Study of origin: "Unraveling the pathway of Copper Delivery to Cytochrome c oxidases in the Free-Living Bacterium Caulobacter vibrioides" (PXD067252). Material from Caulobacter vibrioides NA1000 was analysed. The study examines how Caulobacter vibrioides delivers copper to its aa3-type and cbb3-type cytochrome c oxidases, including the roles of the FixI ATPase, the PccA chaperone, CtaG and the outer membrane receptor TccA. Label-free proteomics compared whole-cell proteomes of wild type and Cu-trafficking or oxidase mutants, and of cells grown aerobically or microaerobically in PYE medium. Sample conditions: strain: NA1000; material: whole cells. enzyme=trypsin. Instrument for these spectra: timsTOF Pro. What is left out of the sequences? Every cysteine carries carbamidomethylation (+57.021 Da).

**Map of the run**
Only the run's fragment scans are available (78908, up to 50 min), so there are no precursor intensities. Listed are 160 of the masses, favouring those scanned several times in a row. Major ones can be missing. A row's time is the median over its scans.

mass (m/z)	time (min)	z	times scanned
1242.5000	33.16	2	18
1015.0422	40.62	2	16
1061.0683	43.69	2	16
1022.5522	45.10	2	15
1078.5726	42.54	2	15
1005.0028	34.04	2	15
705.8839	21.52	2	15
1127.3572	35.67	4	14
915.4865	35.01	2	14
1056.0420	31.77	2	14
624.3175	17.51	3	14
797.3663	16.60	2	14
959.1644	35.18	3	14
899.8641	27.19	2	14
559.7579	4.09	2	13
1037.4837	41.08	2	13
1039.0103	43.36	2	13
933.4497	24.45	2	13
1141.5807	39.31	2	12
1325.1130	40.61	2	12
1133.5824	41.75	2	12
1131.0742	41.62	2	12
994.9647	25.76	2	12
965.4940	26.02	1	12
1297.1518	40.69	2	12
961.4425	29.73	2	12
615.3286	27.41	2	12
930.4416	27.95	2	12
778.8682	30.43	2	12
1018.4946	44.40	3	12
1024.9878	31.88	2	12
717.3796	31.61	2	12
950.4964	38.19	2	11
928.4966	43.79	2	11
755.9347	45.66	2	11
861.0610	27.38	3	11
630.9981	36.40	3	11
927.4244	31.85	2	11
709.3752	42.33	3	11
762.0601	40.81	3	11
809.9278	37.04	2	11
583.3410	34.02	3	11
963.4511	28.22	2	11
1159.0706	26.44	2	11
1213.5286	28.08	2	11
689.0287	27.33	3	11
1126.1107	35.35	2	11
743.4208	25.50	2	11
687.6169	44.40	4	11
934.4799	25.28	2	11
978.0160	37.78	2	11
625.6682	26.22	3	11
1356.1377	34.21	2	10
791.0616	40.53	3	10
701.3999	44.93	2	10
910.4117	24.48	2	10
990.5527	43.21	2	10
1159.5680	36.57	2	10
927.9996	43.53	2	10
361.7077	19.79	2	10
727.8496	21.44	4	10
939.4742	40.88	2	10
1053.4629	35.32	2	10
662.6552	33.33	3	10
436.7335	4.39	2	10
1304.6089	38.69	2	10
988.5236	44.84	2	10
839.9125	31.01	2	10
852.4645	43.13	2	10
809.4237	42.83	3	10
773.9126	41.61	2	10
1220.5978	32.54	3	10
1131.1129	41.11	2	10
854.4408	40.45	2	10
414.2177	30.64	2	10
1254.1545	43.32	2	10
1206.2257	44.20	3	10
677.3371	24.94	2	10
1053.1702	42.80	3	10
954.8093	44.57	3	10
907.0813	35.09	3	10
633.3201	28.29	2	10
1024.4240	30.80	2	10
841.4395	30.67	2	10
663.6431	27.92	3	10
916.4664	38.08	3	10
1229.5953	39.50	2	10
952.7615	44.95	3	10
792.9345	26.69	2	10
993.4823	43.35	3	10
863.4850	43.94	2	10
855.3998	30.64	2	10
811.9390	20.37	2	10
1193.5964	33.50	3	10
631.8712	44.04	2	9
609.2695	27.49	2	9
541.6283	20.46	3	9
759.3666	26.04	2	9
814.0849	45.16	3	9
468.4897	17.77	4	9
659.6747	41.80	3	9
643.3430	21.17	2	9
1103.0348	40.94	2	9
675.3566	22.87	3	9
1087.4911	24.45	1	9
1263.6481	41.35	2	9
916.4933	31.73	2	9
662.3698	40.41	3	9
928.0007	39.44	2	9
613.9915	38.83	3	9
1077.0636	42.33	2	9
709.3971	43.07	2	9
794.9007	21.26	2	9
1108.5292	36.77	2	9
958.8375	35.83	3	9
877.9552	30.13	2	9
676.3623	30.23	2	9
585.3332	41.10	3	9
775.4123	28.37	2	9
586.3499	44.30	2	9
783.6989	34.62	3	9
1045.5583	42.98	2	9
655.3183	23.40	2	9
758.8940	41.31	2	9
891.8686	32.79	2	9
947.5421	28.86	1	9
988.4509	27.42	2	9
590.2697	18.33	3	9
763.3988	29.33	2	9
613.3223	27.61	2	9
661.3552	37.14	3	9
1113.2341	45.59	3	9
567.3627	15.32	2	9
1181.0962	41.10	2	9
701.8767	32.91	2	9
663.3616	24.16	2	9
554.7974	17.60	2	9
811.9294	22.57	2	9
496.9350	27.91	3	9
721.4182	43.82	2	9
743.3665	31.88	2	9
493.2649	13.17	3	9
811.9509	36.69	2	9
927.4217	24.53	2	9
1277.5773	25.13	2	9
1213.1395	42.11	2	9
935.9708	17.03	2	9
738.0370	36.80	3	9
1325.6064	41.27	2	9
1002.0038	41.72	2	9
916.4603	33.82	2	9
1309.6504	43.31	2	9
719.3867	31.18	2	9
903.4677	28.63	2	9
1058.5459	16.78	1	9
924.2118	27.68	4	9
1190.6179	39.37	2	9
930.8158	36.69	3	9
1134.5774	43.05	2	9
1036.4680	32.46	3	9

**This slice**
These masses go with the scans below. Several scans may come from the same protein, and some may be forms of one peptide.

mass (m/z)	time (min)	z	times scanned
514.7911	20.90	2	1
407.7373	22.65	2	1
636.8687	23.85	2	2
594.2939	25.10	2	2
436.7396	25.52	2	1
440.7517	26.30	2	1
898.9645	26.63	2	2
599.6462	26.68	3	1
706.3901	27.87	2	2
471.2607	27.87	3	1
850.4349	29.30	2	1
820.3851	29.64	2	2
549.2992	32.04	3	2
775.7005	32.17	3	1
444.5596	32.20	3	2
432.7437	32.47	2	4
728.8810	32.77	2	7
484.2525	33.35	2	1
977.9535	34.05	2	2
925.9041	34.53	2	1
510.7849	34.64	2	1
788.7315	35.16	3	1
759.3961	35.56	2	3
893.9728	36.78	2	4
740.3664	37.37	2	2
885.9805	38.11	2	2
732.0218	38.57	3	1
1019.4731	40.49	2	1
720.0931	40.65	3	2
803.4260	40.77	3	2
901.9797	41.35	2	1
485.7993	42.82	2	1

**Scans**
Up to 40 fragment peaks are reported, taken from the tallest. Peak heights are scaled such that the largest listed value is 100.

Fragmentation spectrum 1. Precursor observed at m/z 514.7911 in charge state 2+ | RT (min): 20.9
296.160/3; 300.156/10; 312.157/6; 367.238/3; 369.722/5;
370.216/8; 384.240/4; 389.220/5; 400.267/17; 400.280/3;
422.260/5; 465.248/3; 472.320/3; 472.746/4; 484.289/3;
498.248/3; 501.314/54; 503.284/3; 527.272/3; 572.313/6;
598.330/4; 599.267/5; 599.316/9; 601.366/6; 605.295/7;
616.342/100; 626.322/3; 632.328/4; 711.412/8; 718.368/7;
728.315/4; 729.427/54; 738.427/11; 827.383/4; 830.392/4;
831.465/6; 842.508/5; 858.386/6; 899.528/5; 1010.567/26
Labelled peaks:
mz,ion
300.16,b3
400.27,y3
484.29,y4-NH3
501.31,y4
598.33,y5-H2O
599.32,y5-NH3
616.34,y5
711.41,y6-H2O
729.43,y6
842.51,y7
899.53,y8
Best hit: EGLIDTPKR
Reliability: 99%

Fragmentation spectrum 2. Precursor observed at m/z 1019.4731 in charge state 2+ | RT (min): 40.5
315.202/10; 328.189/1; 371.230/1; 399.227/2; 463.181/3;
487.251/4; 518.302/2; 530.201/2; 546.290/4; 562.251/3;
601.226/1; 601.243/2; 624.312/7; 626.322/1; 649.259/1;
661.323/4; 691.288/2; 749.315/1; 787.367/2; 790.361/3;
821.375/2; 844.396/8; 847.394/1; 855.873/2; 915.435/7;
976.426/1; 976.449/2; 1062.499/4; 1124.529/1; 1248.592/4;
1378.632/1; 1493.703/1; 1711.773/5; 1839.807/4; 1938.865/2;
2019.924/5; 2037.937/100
Labelled peaks:
mz,ion
315.20,y3
328.19,b3
371.23,a4
399.23,b4
463.18,internal EAFD
487.25,y5
546.29,b5
624.31,y6
661.32,b6
787.37,y7
790.36,b7
844.40,y8
855.87,y15^2
915.44,y9
976.45,b8
1062.50,y10
1248.59,y11
1839.81,y16
1938.87,y17
2037.94,prec
Best hit: VVEAFDEWFAGYHGDPAK
Reliability: 99%

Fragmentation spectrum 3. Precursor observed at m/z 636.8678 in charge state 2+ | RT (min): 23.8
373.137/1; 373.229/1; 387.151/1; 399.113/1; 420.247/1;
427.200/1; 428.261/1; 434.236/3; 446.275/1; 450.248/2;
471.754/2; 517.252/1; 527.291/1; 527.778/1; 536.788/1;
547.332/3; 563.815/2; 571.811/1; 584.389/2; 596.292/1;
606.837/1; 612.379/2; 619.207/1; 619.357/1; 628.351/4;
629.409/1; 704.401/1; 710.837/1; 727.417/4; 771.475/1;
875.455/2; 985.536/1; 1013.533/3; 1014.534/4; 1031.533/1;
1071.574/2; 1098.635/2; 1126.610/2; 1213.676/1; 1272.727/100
Labelled peaks:
mz,ion
428.26,b4
434.24,b9-H2O^2
471.75,b10^2
563.82,b12^2
584.39,a6
612.38,b6
628.35,prec-NH3^2
727.42,b7
985.54,a11
1013.53,b11
1014.53,b11 M+1
1098.64,y12-H2O
1126.61,b12
1272.73,prec
Best hit: RAVTALDTGGAIK
Reliability: 99%

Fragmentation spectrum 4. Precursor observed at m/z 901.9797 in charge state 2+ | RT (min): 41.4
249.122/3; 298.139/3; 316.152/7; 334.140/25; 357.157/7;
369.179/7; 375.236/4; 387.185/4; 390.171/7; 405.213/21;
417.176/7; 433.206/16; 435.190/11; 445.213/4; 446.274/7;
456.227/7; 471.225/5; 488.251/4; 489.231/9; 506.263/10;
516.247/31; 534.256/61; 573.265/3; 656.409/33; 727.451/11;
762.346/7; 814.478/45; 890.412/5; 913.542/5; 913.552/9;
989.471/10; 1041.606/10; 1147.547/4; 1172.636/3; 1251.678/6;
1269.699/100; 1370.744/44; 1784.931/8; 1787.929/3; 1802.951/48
Labelled peaks:
mz,ion
298.14,internal DVT-H2O
316.15,internal DVT
334.14,b3
357.16,internal PMQ
375.24,y3
387.19,internal ADVT
405.21,a4
433.21,b4
446.27,y4
456.23,internal PMQV
506.26,a5
516.25,b5-H2O
534.26,b5
656.41,y6
727.45,y7
762.35,b7
814.48,y8
890.41,b8
913.54,y9
989.47,b9
1041.61,y10
1147.55,b11
1172.64,y11
1251.68,y12-H2O
1269.70,y12
1370.74,y13
1802.95,prec
Best hit: FADVTPMQVSAPIASLR
Reliability: 99%

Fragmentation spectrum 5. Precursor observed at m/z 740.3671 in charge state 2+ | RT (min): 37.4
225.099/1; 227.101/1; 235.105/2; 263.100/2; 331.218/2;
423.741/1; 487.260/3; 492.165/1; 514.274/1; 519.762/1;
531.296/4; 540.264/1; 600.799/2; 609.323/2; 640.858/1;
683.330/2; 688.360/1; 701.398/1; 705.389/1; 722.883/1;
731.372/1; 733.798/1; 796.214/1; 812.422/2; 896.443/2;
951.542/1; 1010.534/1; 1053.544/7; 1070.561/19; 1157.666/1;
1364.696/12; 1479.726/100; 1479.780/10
Labelled peaks:
mz,ion
235.11,a2
263.10,b2
331.22,y2
487.26,y8^2
514.27,y4-NH3
531.30,y4
540.26,internal PEIAE
600.80,y10-NH3^2
609.32,y10^2
731.37,y6
1053.54,y9-NH3
1070.56,y9
1364.70,y11
1479.73,prec
Best hit: DFFPEIAEAERR
Reliability: 99%

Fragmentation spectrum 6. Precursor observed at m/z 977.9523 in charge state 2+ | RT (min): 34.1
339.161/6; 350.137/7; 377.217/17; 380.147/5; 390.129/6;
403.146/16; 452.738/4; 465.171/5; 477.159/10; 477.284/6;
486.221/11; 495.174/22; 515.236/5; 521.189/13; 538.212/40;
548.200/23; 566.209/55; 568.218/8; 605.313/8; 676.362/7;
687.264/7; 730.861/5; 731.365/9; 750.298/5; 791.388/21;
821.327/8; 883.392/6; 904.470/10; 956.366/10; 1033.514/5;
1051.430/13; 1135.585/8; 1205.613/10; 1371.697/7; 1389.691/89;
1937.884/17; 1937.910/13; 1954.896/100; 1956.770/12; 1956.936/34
Labelled peaks:
mz,ion
350.14,internal YDA
377.22,y3
380.15,b3
477.16,b4-H2O
486.22,internal PSATE
495.17,b4
538.21,a5
548.20,b5-H2O
566.21,b5
676.36,y6
730.86,y14^2
731.37,y14^2 M+1
750.30,b7
791.39,y7
821.33,b8
904.47,y8
1033.51,y9
1051.43,b10
1205.61,y11
1371.70,y13-H2O
1389.69,y13
1954.90,prec
Best hit: TDYDAPSATELDAEVTTR
Reliability: 99%

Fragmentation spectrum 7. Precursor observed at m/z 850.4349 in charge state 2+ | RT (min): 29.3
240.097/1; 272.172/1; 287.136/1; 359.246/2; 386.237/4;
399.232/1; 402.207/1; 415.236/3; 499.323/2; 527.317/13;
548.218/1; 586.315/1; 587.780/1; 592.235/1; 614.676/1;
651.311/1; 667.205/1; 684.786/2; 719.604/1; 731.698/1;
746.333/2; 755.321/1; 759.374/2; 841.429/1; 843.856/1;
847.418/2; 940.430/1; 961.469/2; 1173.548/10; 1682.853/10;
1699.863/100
Labelled peaks:
mz,ion
359.25,y3
499.32,a5
527.32,b5
841.43,prec-H2O^2
847.42,y8
961.47,y9
1173.55,y11
1699.86,prec
Best hit: DKGLLPDNNTSADAIR
Reliability: 90%

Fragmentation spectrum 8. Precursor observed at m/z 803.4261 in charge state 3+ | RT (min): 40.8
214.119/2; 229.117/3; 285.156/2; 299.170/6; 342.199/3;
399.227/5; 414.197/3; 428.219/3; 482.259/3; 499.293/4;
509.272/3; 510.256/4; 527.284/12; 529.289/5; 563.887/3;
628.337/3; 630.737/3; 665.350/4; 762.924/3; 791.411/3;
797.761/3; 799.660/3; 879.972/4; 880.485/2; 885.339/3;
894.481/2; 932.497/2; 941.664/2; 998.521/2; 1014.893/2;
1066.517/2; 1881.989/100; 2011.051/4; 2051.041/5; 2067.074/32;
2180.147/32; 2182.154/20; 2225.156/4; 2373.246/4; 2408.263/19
Labelled peaks:
mz,ion
229.12,b2
299.17,internal LGQ
342.20,b3
399.23,b4
509.27,b5-H2O
510.26,b5-NH3
527.28,b5
797.76,prec-NH3^3
932.50,y18-H2O^2
1881.99,y18
2067.07,y20
2180.15,y21
2408.26,prec
Best hit: VELGQPGGFYLRPGIGLAYTDGK
Reliability: 60%

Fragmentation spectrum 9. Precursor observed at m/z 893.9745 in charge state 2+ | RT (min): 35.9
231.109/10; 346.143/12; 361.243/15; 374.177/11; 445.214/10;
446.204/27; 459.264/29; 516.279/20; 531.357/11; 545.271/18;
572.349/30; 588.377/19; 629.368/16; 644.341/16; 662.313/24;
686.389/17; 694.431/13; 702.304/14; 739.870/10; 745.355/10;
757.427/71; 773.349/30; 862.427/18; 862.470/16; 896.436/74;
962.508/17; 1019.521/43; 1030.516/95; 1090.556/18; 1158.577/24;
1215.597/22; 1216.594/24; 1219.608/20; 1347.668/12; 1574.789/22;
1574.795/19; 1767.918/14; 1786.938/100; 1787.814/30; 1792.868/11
Labelled peaks:
mz,ion
459.26,b4
572.35,b5
629.37,b6
662.31,y5
686.39,b7
757.43,b8
862.43,y7
1030.52,y9
1158.58,y11
1215.60,y12
1216.59,y12 M+1
1574.79,y15
1786.94,prec
Best hit: IVVM[+15.9949]LGGAPASIQTEER
Reliability: 99%

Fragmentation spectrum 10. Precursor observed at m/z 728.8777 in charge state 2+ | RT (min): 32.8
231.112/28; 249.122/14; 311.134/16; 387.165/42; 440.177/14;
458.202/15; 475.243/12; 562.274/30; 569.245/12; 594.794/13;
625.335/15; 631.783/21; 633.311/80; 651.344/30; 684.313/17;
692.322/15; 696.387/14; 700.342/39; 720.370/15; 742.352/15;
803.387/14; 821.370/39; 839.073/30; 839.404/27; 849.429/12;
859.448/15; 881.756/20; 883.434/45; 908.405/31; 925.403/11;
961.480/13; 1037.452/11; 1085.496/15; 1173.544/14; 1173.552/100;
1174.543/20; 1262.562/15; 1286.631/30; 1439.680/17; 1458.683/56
Labelled peaks:
mz,ion
720.37,prec-NH3^2
961.48,y9
1173.55,y11
1286.63,y12
Best hit: GLLPDNNTSADAIR
Reliability: 60%

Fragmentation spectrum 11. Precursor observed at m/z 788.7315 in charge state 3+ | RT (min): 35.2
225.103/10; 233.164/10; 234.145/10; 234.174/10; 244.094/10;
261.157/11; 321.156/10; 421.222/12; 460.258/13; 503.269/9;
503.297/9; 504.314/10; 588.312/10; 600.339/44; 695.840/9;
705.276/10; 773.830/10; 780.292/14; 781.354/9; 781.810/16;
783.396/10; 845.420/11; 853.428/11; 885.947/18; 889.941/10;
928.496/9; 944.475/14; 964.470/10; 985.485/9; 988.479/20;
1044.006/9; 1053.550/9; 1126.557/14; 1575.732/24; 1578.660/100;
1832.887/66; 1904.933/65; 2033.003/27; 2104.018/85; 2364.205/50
Labelled peaks:
mz,ion
233.16,a2
261.16,b2
460.26,b5
588.31,b7
600.34,y6
845.42,y16^2
928.50,y9
988.48,y20^2
1044.01,y22-NH3^2
1904.93,y19
2033.00,y21
2104.02,y22
Best hit: LFAGAAGSLETAM[+15.9949]AEAEKPEGAVK
Reliability: 90%

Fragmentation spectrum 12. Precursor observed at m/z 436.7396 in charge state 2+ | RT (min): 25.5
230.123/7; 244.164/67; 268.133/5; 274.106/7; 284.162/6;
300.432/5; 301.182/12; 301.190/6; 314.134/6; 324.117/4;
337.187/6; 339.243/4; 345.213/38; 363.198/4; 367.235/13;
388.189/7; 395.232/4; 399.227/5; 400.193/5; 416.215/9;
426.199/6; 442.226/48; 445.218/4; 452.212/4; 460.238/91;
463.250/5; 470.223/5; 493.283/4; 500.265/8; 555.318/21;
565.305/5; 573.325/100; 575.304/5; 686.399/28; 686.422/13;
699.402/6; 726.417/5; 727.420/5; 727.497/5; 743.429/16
Relative to scan 1, the neutral mass is about 156.10 Da lighter. Shifted by that mass: scan 1's y3 to 244.16 (y2 here), y4 to 345.21 (y3 here), y5 to 460.24 (y4 here), y6 to 573.33 (y5 here), y7 to 686.40 (y6 here).
Labelled peaks:
mz,ion
244.16,y2
314.13,internal DTP
345.21,y3
395.23,b4-H2O
442.23,y4-H2O
460.24,y4
555.32,y5-H2O
573.33,y5
686.40,y6
743.43,y7
Best hit: EGLIDTPK
Reliability: 99%

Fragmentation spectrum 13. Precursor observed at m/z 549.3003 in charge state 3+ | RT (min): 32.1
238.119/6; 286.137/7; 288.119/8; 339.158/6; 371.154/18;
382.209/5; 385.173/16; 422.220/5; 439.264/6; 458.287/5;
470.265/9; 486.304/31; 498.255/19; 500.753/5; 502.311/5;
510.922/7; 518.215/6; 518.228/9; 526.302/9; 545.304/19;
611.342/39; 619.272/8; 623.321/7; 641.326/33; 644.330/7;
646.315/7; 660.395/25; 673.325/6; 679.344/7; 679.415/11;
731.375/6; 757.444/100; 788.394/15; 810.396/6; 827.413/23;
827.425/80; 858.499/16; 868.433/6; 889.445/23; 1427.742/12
Labelled peaks:
mz,ion
288.12,internal SAE
371.15,internal PASD
385.17,internal PSAE
439.26,b5
498.26,internal PSAEI
518.23,internal PASDF
526.30,b6
611.34,internal PSAEII
619.27,internal PASDFT
623.32,b7-H2O
641.33,b7
660.40,y6
679.34,y13-H2O^2
757.44,y7
788.39,b8
858.50,y8
889.45,b9
Best hit: KAAPASDFTPSAEIIK
Reliability: 90%

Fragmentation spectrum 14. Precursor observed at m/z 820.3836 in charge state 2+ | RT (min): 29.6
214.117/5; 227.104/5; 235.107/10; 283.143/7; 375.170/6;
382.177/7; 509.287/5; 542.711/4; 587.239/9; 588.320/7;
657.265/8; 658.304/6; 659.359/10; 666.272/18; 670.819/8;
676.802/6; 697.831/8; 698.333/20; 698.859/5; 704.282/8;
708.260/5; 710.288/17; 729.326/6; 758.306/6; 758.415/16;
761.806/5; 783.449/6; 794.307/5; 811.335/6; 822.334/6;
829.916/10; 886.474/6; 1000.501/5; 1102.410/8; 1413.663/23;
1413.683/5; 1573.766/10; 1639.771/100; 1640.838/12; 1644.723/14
Labelled peaks:
mz,ion
588.32,y6
659.36,y7
670.82,y14^2
758.42,y8
811.34,b8
886.47,y10
Best hit: ADLYM[+15.9949]GSGAVAGVEAGR
Reliability: 90%

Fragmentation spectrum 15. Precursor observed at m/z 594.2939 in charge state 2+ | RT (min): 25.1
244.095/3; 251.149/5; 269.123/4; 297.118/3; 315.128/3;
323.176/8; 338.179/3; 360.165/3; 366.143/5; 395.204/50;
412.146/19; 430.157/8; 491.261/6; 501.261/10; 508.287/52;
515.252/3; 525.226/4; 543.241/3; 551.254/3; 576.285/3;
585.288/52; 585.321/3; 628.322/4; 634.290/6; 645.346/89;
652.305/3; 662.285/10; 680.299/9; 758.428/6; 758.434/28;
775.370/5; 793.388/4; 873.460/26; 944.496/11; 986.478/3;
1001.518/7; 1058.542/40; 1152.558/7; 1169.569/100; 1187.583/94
Labelled peaks:
mz,ion
244.10,b3
251.15,internal IH
297.12,b4-H2O
315.13,b4
323.18,y5^2
338.18,y2
395.20,y3
412.15,b5-H2O
430.16,b5
491.26,y4-NH3
501.26,y9^2
508.29,y4
525.23,b6-H2O
543.24,b6
585.29,prec-H2O^2
628.32,y5-NH3
645.35,y5
652.31,a7
662.29,b7-H2O
680.30,b7
758.43,y6
775.37,b8-H2O
793.39,b8
873.46,y7
944.50,y8
1001.52,y9
1058.54,y10
1187.58,prec
Best hit: EGGADIHLGYR
Reliability: 99%

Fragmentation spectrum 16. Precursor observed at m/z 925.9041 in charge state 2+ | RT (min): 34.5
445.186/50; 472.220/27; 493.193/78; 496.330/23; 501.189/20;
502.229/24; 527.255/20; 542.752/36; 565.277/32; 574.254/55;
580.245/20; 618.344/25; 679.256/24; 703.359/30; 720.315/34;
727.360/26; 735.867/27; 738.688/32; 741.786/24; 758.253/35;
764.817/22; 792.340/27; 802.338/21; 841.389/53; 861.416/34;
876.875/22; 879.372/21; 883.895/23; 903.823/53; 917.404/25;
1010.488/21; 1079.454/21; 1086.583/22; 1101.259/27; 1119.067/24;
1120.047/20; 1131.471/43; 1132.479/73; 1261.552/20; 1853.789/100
Labelled peaks:
mz,ion
493.19,b4
574.25,b5-H2O
720.32,b6
917.40,prec-NH3^2
1131.47,y9
Best hit: TFEDVQGYDDM[+15.9949]VM[+15.9949]LR
Reliability: 60%

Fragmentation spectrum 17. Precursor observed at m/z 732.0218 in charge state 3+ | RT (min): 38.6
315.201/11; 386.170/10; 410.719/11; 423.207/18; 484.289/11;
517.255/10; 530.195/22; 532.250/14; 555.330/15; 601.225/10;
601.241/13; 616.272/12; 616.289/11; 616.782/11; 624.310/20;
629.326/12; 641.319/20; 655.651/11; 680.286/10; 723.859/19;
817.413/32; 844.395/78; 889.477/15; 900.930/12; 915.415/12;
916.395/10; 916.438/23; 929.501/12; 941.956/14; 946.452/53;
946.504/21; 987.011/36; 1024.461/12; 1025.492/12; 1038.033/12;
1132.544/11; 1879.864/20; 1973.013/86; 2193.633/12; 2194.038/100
Against scan 2, this peptide measures about 156.11 Da heavier. Shared peaks include that scan's y3, y6, y8 and y9. Shifted by that mass: scan 2's b3 to 484.29 (b4 here), b4 to 555.33 (b5 here), b7 to 946.45 (b8 here), b8 to 1132.54 (b9 here).
Labelled peaks:
mz,ion
315.20,y3
484.29,b4
555.33,b5
616.27,y11-NH3^2
624.31,y6
817.41,b7
844.40,y8
915.42,y9
946.45,b8
1024.46,b18^2
1132.54,b9
1879.86,b16
2194.04,prec
Best hit: RVVEAFDEWFAGYHGDPAK
Reliability: 99%

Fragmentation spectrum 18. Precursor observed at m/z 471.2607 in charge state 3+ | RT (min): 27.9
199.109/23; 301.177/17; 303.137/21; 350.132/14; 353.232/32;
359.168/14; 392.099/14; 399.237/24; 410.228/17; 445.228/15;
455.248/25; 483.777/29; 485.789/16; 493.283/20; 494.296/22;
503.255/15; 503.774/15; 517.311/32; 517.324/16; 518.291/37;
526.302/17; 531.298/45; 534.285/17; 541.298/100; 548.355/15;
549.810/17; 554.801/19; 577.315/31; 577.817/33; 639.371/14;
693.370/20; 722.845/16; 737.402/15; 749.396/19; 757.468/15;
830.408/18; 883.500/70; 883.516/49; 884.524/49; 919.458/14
Labelled peaks:
mz,ion
353.23,internal PVR
483.78,y8-H2O^2
531.30,y4
541.30,y9-NH3^2
549.81,y9^2
883.52,y7
884.52,y7 M+1
Best hit: ELANTPVRPTWK
Reliability: 90%

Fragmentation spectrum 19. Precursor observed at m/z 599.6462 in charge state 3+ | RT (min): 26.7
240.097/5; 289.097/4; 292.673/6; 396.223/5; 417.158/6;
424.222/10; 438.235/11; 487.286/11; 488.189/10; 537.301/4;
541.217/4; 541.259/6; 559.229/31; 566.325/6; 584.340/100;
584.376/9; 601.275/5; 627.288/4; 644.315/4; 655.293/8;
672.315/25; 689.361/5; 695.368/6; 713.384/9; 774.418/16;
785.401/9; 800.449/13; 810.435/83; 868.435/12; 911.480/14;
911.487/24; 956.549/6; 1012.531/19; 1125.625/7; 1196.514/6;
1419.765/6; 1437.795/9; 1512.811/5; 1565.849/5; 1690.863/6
Labelled peaks:
mz,ion
289.10,internal CQ
292.67,y5^2
417.16,internal CQQ
438.24,internal PPKD
487.29,y4
488.19,b4
541.22,b5-H2O
559.23,b5
566.33,y5-H2O
584.34,y5
644.32,a6
655.29,b6-NH3
672.32,b6
695.37,y6-H2O
713.38,y6
774.42,y14-H2O^2
785.40,b7
810.44,y7
868.44,b8-H2O
911.48,y8
1012.53,y9
1125.63,y10
1419.77,y13-H2O
1437.80,y13
1565.85,y14
Best hit: ACQQALLTTPEPPKDK
Reliability: 99%

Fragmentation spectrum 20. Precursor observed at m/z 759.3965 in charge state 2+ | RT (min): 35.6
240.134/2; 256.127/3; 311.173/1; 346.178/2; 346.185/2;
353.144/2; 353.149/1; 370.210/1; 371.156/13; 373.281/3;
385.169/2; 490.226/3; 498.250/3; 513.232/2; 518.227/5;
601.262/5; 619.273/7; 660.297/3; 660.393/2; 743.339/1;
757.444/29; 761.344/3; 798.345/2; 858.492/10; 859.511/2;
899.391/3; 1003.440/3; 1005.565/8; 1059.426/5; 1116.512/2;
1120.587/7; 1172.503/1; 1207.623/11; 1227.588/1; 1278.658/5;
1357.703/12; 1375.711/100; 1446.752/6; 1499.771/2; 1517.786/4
Compared with scan 13, this peptide measures about 128.10 Da lighter. Recurring here: that scan's y6, y7 and y8. Shifted by that mass: scan 13's b7 to 513.23 (b6 here), b8 to 660.30 (b7 here), b9 to 761.34 (b8 here).
Labelled peaks:
mz,ion
240.13,b3
311.17,b4
371.16,internal PASD
373.28,y3
385.17,internal PSAE
513.23,b6
518.23,internal PASDF
619.27,internal PASDFT
660.30,b7
660.39,y6
743.34,b8-H2O
757.44,y7
761.34,b8
858.49,y8
1005.57,y9
1120.59,y10
1207.62,y11
1278.66,y12
1357.70,y13-H2O
1375.71,y13
1446.75,y14
1517.79,prec
Best hit: AAPASDFTPSAEIIK
Reliability: 99%
Probably co-isolated: TMLLCTGDM[+15.9949]GFGAK [z=2] - b3 346.18, y8 798.35, y9 899.39, y10 1059.43, y11 1172.50

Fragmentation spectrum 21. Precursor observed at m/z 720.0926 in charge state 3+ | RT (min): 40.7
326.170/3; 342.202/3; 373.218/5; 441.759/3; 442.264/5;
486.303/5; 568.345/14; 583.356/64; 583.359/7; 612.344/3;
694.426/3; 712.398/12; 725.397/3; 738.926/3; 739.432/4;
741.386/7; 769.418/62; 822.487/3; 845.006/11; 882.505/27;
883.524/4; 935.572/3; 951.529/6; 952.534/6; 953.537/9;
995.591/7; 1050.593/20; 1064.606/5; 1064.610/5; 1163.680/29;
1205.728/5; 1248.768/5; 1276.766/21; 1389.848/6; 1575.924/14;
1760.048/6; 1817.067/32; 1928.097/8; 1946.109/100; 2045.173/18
Labelled peaks:
mz,ion
326.17,internal DPI
342.20,b3
373.22,y3
441.76,y8^2
486.30,y4
712.40,y6
738.93,y13^2
739.43,y13^2 M+1
769.42,y7
845.01,y15^2
882.51,y8
953.54,b9
995.59,y9
1050.59,b10
1163.68,b11
1205.73,y11
1248.77,a12
1276.77,b12
1389.85,b13
1575.92,b15
1760.05,y16
1817.07,y17
1928.10,y18-H2O
1946.11,y18
2045.17,y19
Best hit: IVEGAIVRDPILIGEPITPR
Reliability: 99%

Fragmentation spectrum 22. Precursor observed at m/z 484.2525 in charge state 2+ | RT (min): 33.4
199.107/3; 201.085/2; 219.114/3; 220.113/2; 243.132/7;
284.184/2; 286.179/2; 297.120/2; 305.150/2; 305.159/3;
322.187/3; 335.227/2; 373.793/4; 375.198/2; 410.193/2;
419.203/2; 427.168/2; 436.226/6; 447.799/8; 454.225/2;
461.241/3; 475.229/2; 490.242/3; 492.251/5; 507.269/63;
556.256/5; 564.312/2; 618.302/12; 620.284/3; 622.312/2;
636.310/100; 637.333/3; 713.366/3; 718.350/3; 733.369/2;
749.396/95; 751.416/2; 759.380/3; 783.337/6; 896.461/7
Labelled peaks:
mz,ion
201.09,internal EA
219.11,b2
243.13,internal IE
305.16,y2-NH3
322.19,y2
375.20,y6^2
419.20,y3-NH3
436.23,y3
461.24,b4
490.24,y4-NH3
507.27,y4
618.30,y5-H2O
636.31,y5
749.40,y6
896.46,y7
Best hit: AFIEANFR
Reliability: 99%

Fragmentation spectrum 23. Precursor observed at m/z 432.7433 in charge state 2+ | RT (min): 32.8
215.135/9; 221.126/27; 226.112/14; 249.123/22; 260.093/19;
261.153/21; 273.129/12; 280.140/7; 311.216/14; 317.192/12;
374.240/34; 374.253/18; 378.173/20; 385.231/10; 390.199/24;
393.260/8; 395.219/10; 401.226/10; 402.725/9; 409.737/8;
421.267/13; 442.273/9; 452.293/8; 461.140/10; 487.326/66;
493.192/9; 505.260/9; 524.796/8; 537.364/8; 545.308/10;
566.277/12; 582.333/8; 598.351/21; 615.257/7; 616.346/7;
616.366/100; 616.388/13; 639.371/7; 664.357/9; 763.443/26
Labelled peaks:
mz,ion
221.13,a2
249.12,b2
261.15,y2
374.24,y3
378.17,b3
487.33,y4
598.35,y5-H2O
616.37,y5
763.44,y6
Best hit: TFELLNK
Reliability: 99%

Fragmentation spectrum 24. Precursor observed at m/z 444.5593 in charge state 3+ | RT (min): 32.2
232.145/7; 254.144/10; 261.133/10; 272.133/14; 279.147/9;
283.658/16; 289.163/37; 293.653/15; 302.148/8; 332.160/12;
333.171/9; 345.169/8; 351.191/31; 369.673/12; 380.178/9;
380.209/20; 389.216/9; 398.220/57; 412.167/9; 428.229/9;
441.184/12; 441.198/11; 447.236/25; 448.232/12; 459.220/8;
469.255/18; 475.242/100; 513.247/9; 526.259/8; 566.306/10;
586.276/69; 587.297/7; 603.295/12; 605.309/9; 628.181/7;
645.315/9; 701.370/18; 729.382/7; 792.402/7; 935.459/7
Labelled peaks:
mz,ion
272.13,y3-NH3
283.66,b5^2
289.16,y3
302.15,y5^2
332.16,internal APY
380.21,b3-H2O
398.22,b3
459.22,y8-NH3^2
469.26,b4
475.24,y4
513.25,b8-H2O^2
566.31,b5
586.28,y5-NH3
603.30,y5
729.38,b6
Best hit: FLHAPYQWGGR
Reliability: 99%

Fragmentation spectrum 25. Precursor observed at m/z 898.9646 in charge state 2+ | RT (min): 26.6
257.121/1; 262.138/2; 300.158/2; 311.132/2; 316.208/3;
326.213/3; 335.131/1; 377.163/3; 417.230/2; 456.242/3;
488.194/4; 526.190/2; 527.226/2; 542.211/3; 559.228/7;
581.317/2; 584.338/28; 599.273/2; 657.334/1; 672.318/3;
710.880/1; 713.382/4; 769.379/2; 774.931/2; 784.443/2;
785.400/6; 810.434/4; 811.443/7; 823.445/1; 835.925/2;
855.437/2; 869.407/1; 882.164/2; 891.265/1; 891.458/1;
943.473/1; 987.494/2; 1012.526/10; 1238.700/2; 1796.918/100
Same neutral mass as scan 19, in a different charge state and at about the same time. The peaks in common include that scan's b4, b5, b6, b7, y5, y6, y7 and y9.
Labelled peaks:
mz,ion
262.14,y2
456.24,y8^2
488.19,b4
542.21,b5-NH3
559.23,b5
584.34,y5
672.32,b6
710.88,y13-NH3^2
713.38,y6
774.93,y14-NH3^2
785.40,b7
810.43,y7
869.41,b8-NH3
987.49,b9
1012.53,y9
1238.70,y11
1796.92,prec
Best hit: ACQQALLTTPEPPKDK
Reliability: 99%

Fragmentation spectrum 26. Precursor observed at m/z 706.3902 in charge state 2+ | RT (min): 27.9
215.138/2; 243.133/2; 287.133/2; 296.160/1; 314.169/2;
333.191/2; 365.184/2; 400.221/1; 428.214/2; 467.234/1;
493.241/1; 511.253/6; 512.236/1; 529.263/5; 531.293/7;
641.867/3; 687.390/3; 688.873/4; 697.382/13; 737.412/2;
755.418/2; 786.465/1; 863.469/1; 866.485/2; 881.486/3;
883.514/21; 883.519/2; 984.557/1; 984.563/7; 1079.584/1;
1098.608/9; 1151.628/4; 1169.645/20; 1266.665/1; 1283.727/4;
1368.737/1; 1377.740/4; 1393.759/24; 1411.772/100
Labelled peaks:
mz,ion
215.14,a2
243.13,b2
287.13,internal ANT
296.16,b3-H2O
314.17,b3
333.19,y2
400.22,a4
428.21,b4
511.25,b5-H2O
512.24,b5-NH3
529.26,b5
531.29,y4
641.87,y11^2
687.39,y5
697.38,prec-H2O^2
737.41,internal PVRPTW
786.47,y6
863.47,b8-H2O
866.49,y7-NH3
881.49,b8
883.51,y7
984.56,y8
1079.58,b10
1098.61,y9
1151.63,y10-H2O
1169.65,y10
1411.77,prec
Best hit: ELANTPVRPTWK
Reliability: 99%

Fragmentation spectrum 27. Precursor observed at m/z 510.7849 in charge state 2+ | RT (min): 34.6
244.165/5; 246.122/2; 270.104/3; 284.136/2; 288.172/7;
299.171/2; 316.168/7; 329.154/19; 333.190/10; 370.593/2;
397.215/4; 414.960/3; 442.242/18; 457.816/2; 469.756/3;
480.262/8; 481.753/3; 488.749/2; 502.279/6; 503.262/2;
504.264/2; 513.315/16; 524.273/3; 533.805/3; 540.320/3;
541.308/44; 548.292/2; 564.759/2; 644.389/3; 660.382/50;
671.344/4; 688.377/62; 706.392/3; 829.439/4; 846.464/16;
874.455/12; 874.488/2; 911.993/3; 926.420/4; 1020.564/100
Labelled peaks:
mz,ion
316.17,y2-NH3
329.15,b3
333.19,y2
442.24,b4
480.26,y3
513.32,a5
524.27,b5-NH3
541.31,b5
660.38,a6
671.34,b6-NH3
688.38,b6
846.46,a7
874.46,b7
1020.56,prec
Best hit: RGDLVFWK
Reliability: 99%

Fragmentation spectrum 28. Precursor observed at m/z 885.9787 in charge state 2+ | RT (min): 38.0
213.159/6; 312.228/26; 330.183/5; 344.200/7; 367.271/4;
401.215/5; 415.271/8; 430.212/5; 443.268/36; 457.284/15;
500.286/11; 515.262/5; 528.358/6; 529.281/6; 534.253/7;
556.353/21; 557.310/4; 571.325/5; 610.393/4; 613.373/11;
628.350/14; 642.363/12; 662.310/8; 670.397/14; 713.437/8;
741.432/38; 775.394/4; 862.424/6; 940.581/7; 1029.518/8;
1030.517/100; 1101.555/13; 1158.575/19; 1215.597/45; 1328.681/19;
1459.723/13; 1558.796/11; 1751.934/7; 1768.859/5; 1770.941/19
Relative to scan 9, the neutral mass is about 15.99 Da lighter. Recurring here: that scan's y5, y7, y9, y11 and y12. Shifted by that mass: scan 9's b4 to 443.27, b5 to 556.35, b6 to 613.37, b7 to 670.40, b8 to 741.43.
Labelled peaks:
mz,ion
213.16,b2
312.23,b3
330.18,internal VVM
344.20,internal VML
415.27,a4
443.27,b4
528.36,a5
534.25,y4
556.35,b5
613.37,b6
662.31,y5
670.40,b7
713.44,a8
741.43,b8
775.39,y6
862.42,y7
1030.52,y9
1101.56,y10
1158.58,y11
1215.60,y12
1328.68,y13
1459.72,y14
1558.80,y15
1770.94,prec
Best hit: IVVMLGGAPASIQTEER
Reliability: 99%

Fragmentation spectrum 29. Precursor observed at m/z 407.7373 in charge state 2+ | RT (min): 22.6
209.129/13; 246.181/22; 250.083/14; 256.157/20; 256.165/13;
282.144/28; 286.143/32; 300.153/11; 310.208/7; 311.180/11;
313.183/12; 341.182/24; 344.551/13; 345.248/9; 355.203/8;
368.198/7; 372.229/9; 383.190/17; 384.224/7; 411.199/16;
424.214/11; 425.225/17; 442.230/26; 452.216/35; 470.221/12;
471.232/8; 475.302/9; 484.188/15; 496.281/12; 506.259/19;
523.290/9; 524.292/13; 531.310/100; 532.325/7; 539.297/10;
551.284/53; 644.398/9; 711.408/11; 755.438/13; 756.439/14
Labelled peaks:
mz,ion
246.18,y2
256.17,a3
282.14,internal IGE-H2O
300.15,internal IGE
341.18,b4
345.25,y3
383.19,internal T[-18.0106]IGE
442.23,a5
452.22,b5-H2O
470.22,b5
531.31,y5
551.28,b6-H2O
644.40,y6
Best hit: ST[-18.0106]IGEVVK
Reliability: 50%
Not ruled out: S[-18.0106]TIGEVVK (prob. 40%)

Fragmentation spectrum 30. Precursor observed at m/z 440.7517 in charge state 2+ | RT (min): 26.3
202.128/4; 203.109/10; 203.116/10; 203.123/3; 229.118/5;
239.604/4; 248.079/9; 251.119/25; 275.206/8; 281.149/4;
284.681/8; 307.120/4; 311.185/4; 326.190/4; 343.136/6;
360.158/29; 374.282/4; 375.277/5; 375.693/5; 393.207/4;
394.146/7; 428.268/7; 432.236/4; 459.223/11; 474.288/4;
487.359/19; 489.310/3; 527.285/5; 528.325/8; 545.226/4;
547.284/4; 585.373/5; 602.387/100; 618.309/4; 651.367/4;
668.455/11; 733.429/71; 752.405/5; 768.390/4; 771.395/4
Labelled peaks:
mz,ion
229.12,internal DL
251.12,a2
275.21,y2
360.16,internal MDL
374.28,y3
394.15,b3
432.24,prec-NH3^2
487.36,y4
602.39,y5
733.43,y6
Best hit: FMDLVKK
Reliability: 99%

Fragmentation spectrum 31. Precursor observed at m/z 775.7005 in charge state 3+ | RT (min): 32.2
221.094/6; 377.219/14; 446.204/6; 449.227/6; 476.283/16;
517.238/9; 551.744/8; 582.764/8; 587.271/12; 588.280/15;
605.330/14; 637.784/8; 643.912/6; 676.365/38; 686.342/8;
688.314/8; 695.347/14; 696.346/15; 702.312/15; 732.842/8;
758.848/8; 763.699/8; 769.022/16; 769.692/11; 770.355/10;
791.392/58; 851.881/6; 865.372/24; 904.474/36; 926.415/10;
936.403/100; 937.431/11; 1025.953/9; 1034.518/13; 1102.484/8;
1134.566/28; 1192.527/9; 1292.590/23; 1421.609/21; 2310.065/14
Against scan 6, this peptide measures about 370.19 Da heavier. Shared peaks include that scan's y3, y6, y7 and y8. Shifted by that mass: scan 6's b4 to 865.37 (b7 here), b5 to 936.40 (b8 here), b10 to 1421.61 (b13 here).
Labelled peaks:
mz,ion
377.22,y3
476.28,y4
517.24,b9^2
551.74,b10-H2O^2
587.27,b5
605.33,y5
637.78,b12-H2O^2
676.37,y6
686.34,y13-H2O^2
695.35,y13^2
702.31,b13-H2O^2
758.85,b14-H2O^2
769.69,prec-H2O^3
791.39,y7
851.88,b16-H2O^2
865.37,b7
904.47,y8
936.40,b8
1102.48,b10-H2O
1134.57,y10
1292.59,b12
1421.61,b13
Best hit: VDRTDYDAPSATELDAEVTTR
Reliability: 99%

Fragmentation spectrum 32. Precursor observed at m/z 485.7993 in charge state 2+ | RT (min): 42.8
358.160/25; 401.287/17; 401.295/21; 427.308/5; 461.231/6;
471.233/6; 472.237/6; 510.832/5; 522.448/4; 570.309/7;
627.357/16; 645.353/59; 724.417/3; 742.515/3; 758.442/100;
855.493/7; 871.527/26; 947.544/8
Labelled peaks:
mz,ion
358.16,internal LED
627.36,y5-H2O
645.35,y5
758.44,y6
871.53,y7
Best hit: VILLEDLR
Reliability: 75%

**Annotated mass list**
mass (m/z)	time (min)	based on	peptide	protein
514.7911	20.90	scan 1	EGLIDTPKR	folE
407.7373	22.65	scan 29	ST[-18.0106]IGEVVK (site uncertain)	Aminopeptidase (A0A0H3CBT6)
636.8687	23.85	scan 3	RAVTALDTGGAIK	peptidoglycan lytic exotransglycosylase (A0A0H3CDC9)
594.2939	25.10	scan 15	EGGADIHLGYR	Lipid A 3-O-deacylase PagL (A0A0H3CBQ1)
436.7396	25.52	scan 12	EGLIDTPK	folE
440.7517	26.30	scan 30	FMDLVKK	folE
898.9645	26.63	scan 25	ACQQALLTTPEPPKDK	stpD
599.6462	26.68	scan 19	ACQQALLTTPEPPKDK	stpD
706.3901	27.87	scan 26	ELANTPVRPTWK	Aminopeptidase (A0A0H3CBT6)
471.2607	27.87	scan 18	ELANTPVRPTWK	Aminopeptidase (A0A0H3CBT6)
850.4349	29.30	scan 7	DKGLLPDNNTSADAIR	peptidoglycan lytic exotransglycosylase (A0A0H3CDC9)
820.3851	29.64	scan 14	ADLYM[+15.9949]GSGAVAGVEAGR	peptidoglycan lytic exotransglycosylase (A0A0H3CDC9)
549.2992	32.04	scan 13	KAAPASDFTPSAEIIK	Aminopeptidase (A0A0H3CBT6)
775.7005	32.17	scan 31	VDRTDYDAPSATELDAEVTTR	MutT/nudix family phosphohydrolase (A0A0H3CA18)
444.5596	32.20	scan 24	FLHAPYQWGGR	NlpC/P60 family protein (A0A0H3CC60)
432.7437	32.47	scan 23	TFELLNK	stpD
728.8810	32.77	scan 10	GLLPDNNTSADAIR (uncertain)	peptidoglycan lytic exotransglycosylase (A0A0H3CDC9), if the peptide is right
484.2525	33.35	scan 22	AFIEANFR	peptidoglycan lytic exotransglycosylase (A0A0H3CDC9)
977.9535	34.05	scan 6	TDYDAPSATELDAEVTTR	MutT/nudix family phosphohydrolase (A0A0H3CA18)
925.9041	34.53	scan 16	TFEDVQGYDDM[+15.9949]VM[+15.9949]LR (uncertain)	folE, if the peptide is right
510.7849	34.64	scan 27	RGDLVFWK	NlpC/P60 family protein (A0A0H3CC60)
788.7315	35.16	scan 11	LFAGAAGSLETAM[+15.9949]AEAEKPEGAVK	Aminopeptidase (A0A0H3CBT6)
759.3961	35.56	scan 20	AAPASDFTPSAEIIK	Aminopeptidase (A0A0H3CBT6)
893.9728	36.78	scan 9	IVVM[+15.9949]LGGAPASIQTEER	Aminopeptidase (A0A0H3CBT6)
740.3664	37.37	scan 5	DFFPEIAEAERR	NlpC/P60 family protein (A0A0H3CC60)
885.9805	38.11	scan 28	IVVMLGGAPASIQTEER	Aminopeptidase (A0A0H3CBT6)
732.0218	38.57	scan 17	RVVEAFDEWFAGYHGDPAK	folE
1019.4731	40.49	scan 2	VVEAFDEWFAGYHGDPAK	folE
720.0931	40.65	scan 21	IVEGAIVRDPILIGEPITPR	cpaB
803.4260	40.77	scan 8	VELGQPGGFYLRPGIGLAYTDGK (uncertain)	Lipid A 3-O-deacylase PagL (A0A0H3CBQ1), if the peptide is right
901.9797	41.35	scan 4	FADVTPMQVSAPIASLR	NlpC/P60 family protein (A0A0H3CC60)
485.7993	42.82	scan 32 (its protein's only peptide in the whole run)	VILLEDLR (uncertain)	trbB, if the peptide is right (rests on one peptide)

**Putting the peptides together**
- Scans 1, 2, 12, 17 and 30: 5 peptides of GTP cyclohydrolase 1 (folE, Q9AAY3). These scans cover residues 50-76 and 206-212 of its 212 residues. Scan 16 may belong here too.
- Scans 3, 7, 14 and 22: 4 peptides of peptidoglycan lytic exotransglycosylase (CCNA_03856, A0A0H3CDC9). These scans cover residues 114-121, 254-269, 348-360 and 365-381 of its 395 residues. Scan 10 may belong here too.
- Scans 4, 5, 24 and 27: 4 peptides of NlpC/P60 family protein (CCNA_03031, A0A0H3CC60). These scans cover residues 29-45, 171-181 and 212-231 of its 279 residues.
- Scans 6 and 31: 2 peptides of MutT/nudix family phosphohydrolase (CCNA_02541, A0A0H3CA18). These scans cover residues 68-88 of its 242 residues.
- Scans 9, 11, 13, 18, 20, 26, 28 and 29: 6 peptides of Aminopeptidase (CCNA_02933, A0A0H3CBT6). These scans cover residues 42-57, 181-197, 274-297, 446-453 and 541-552 of its 571 residues.
- Scans 19, 23 and 25: 2 peptides of Stalk cross-band protein StpD (stpD, A0A0H3C9Z9). These scans cover residues 110-116 and 239-254 of its 261 residues.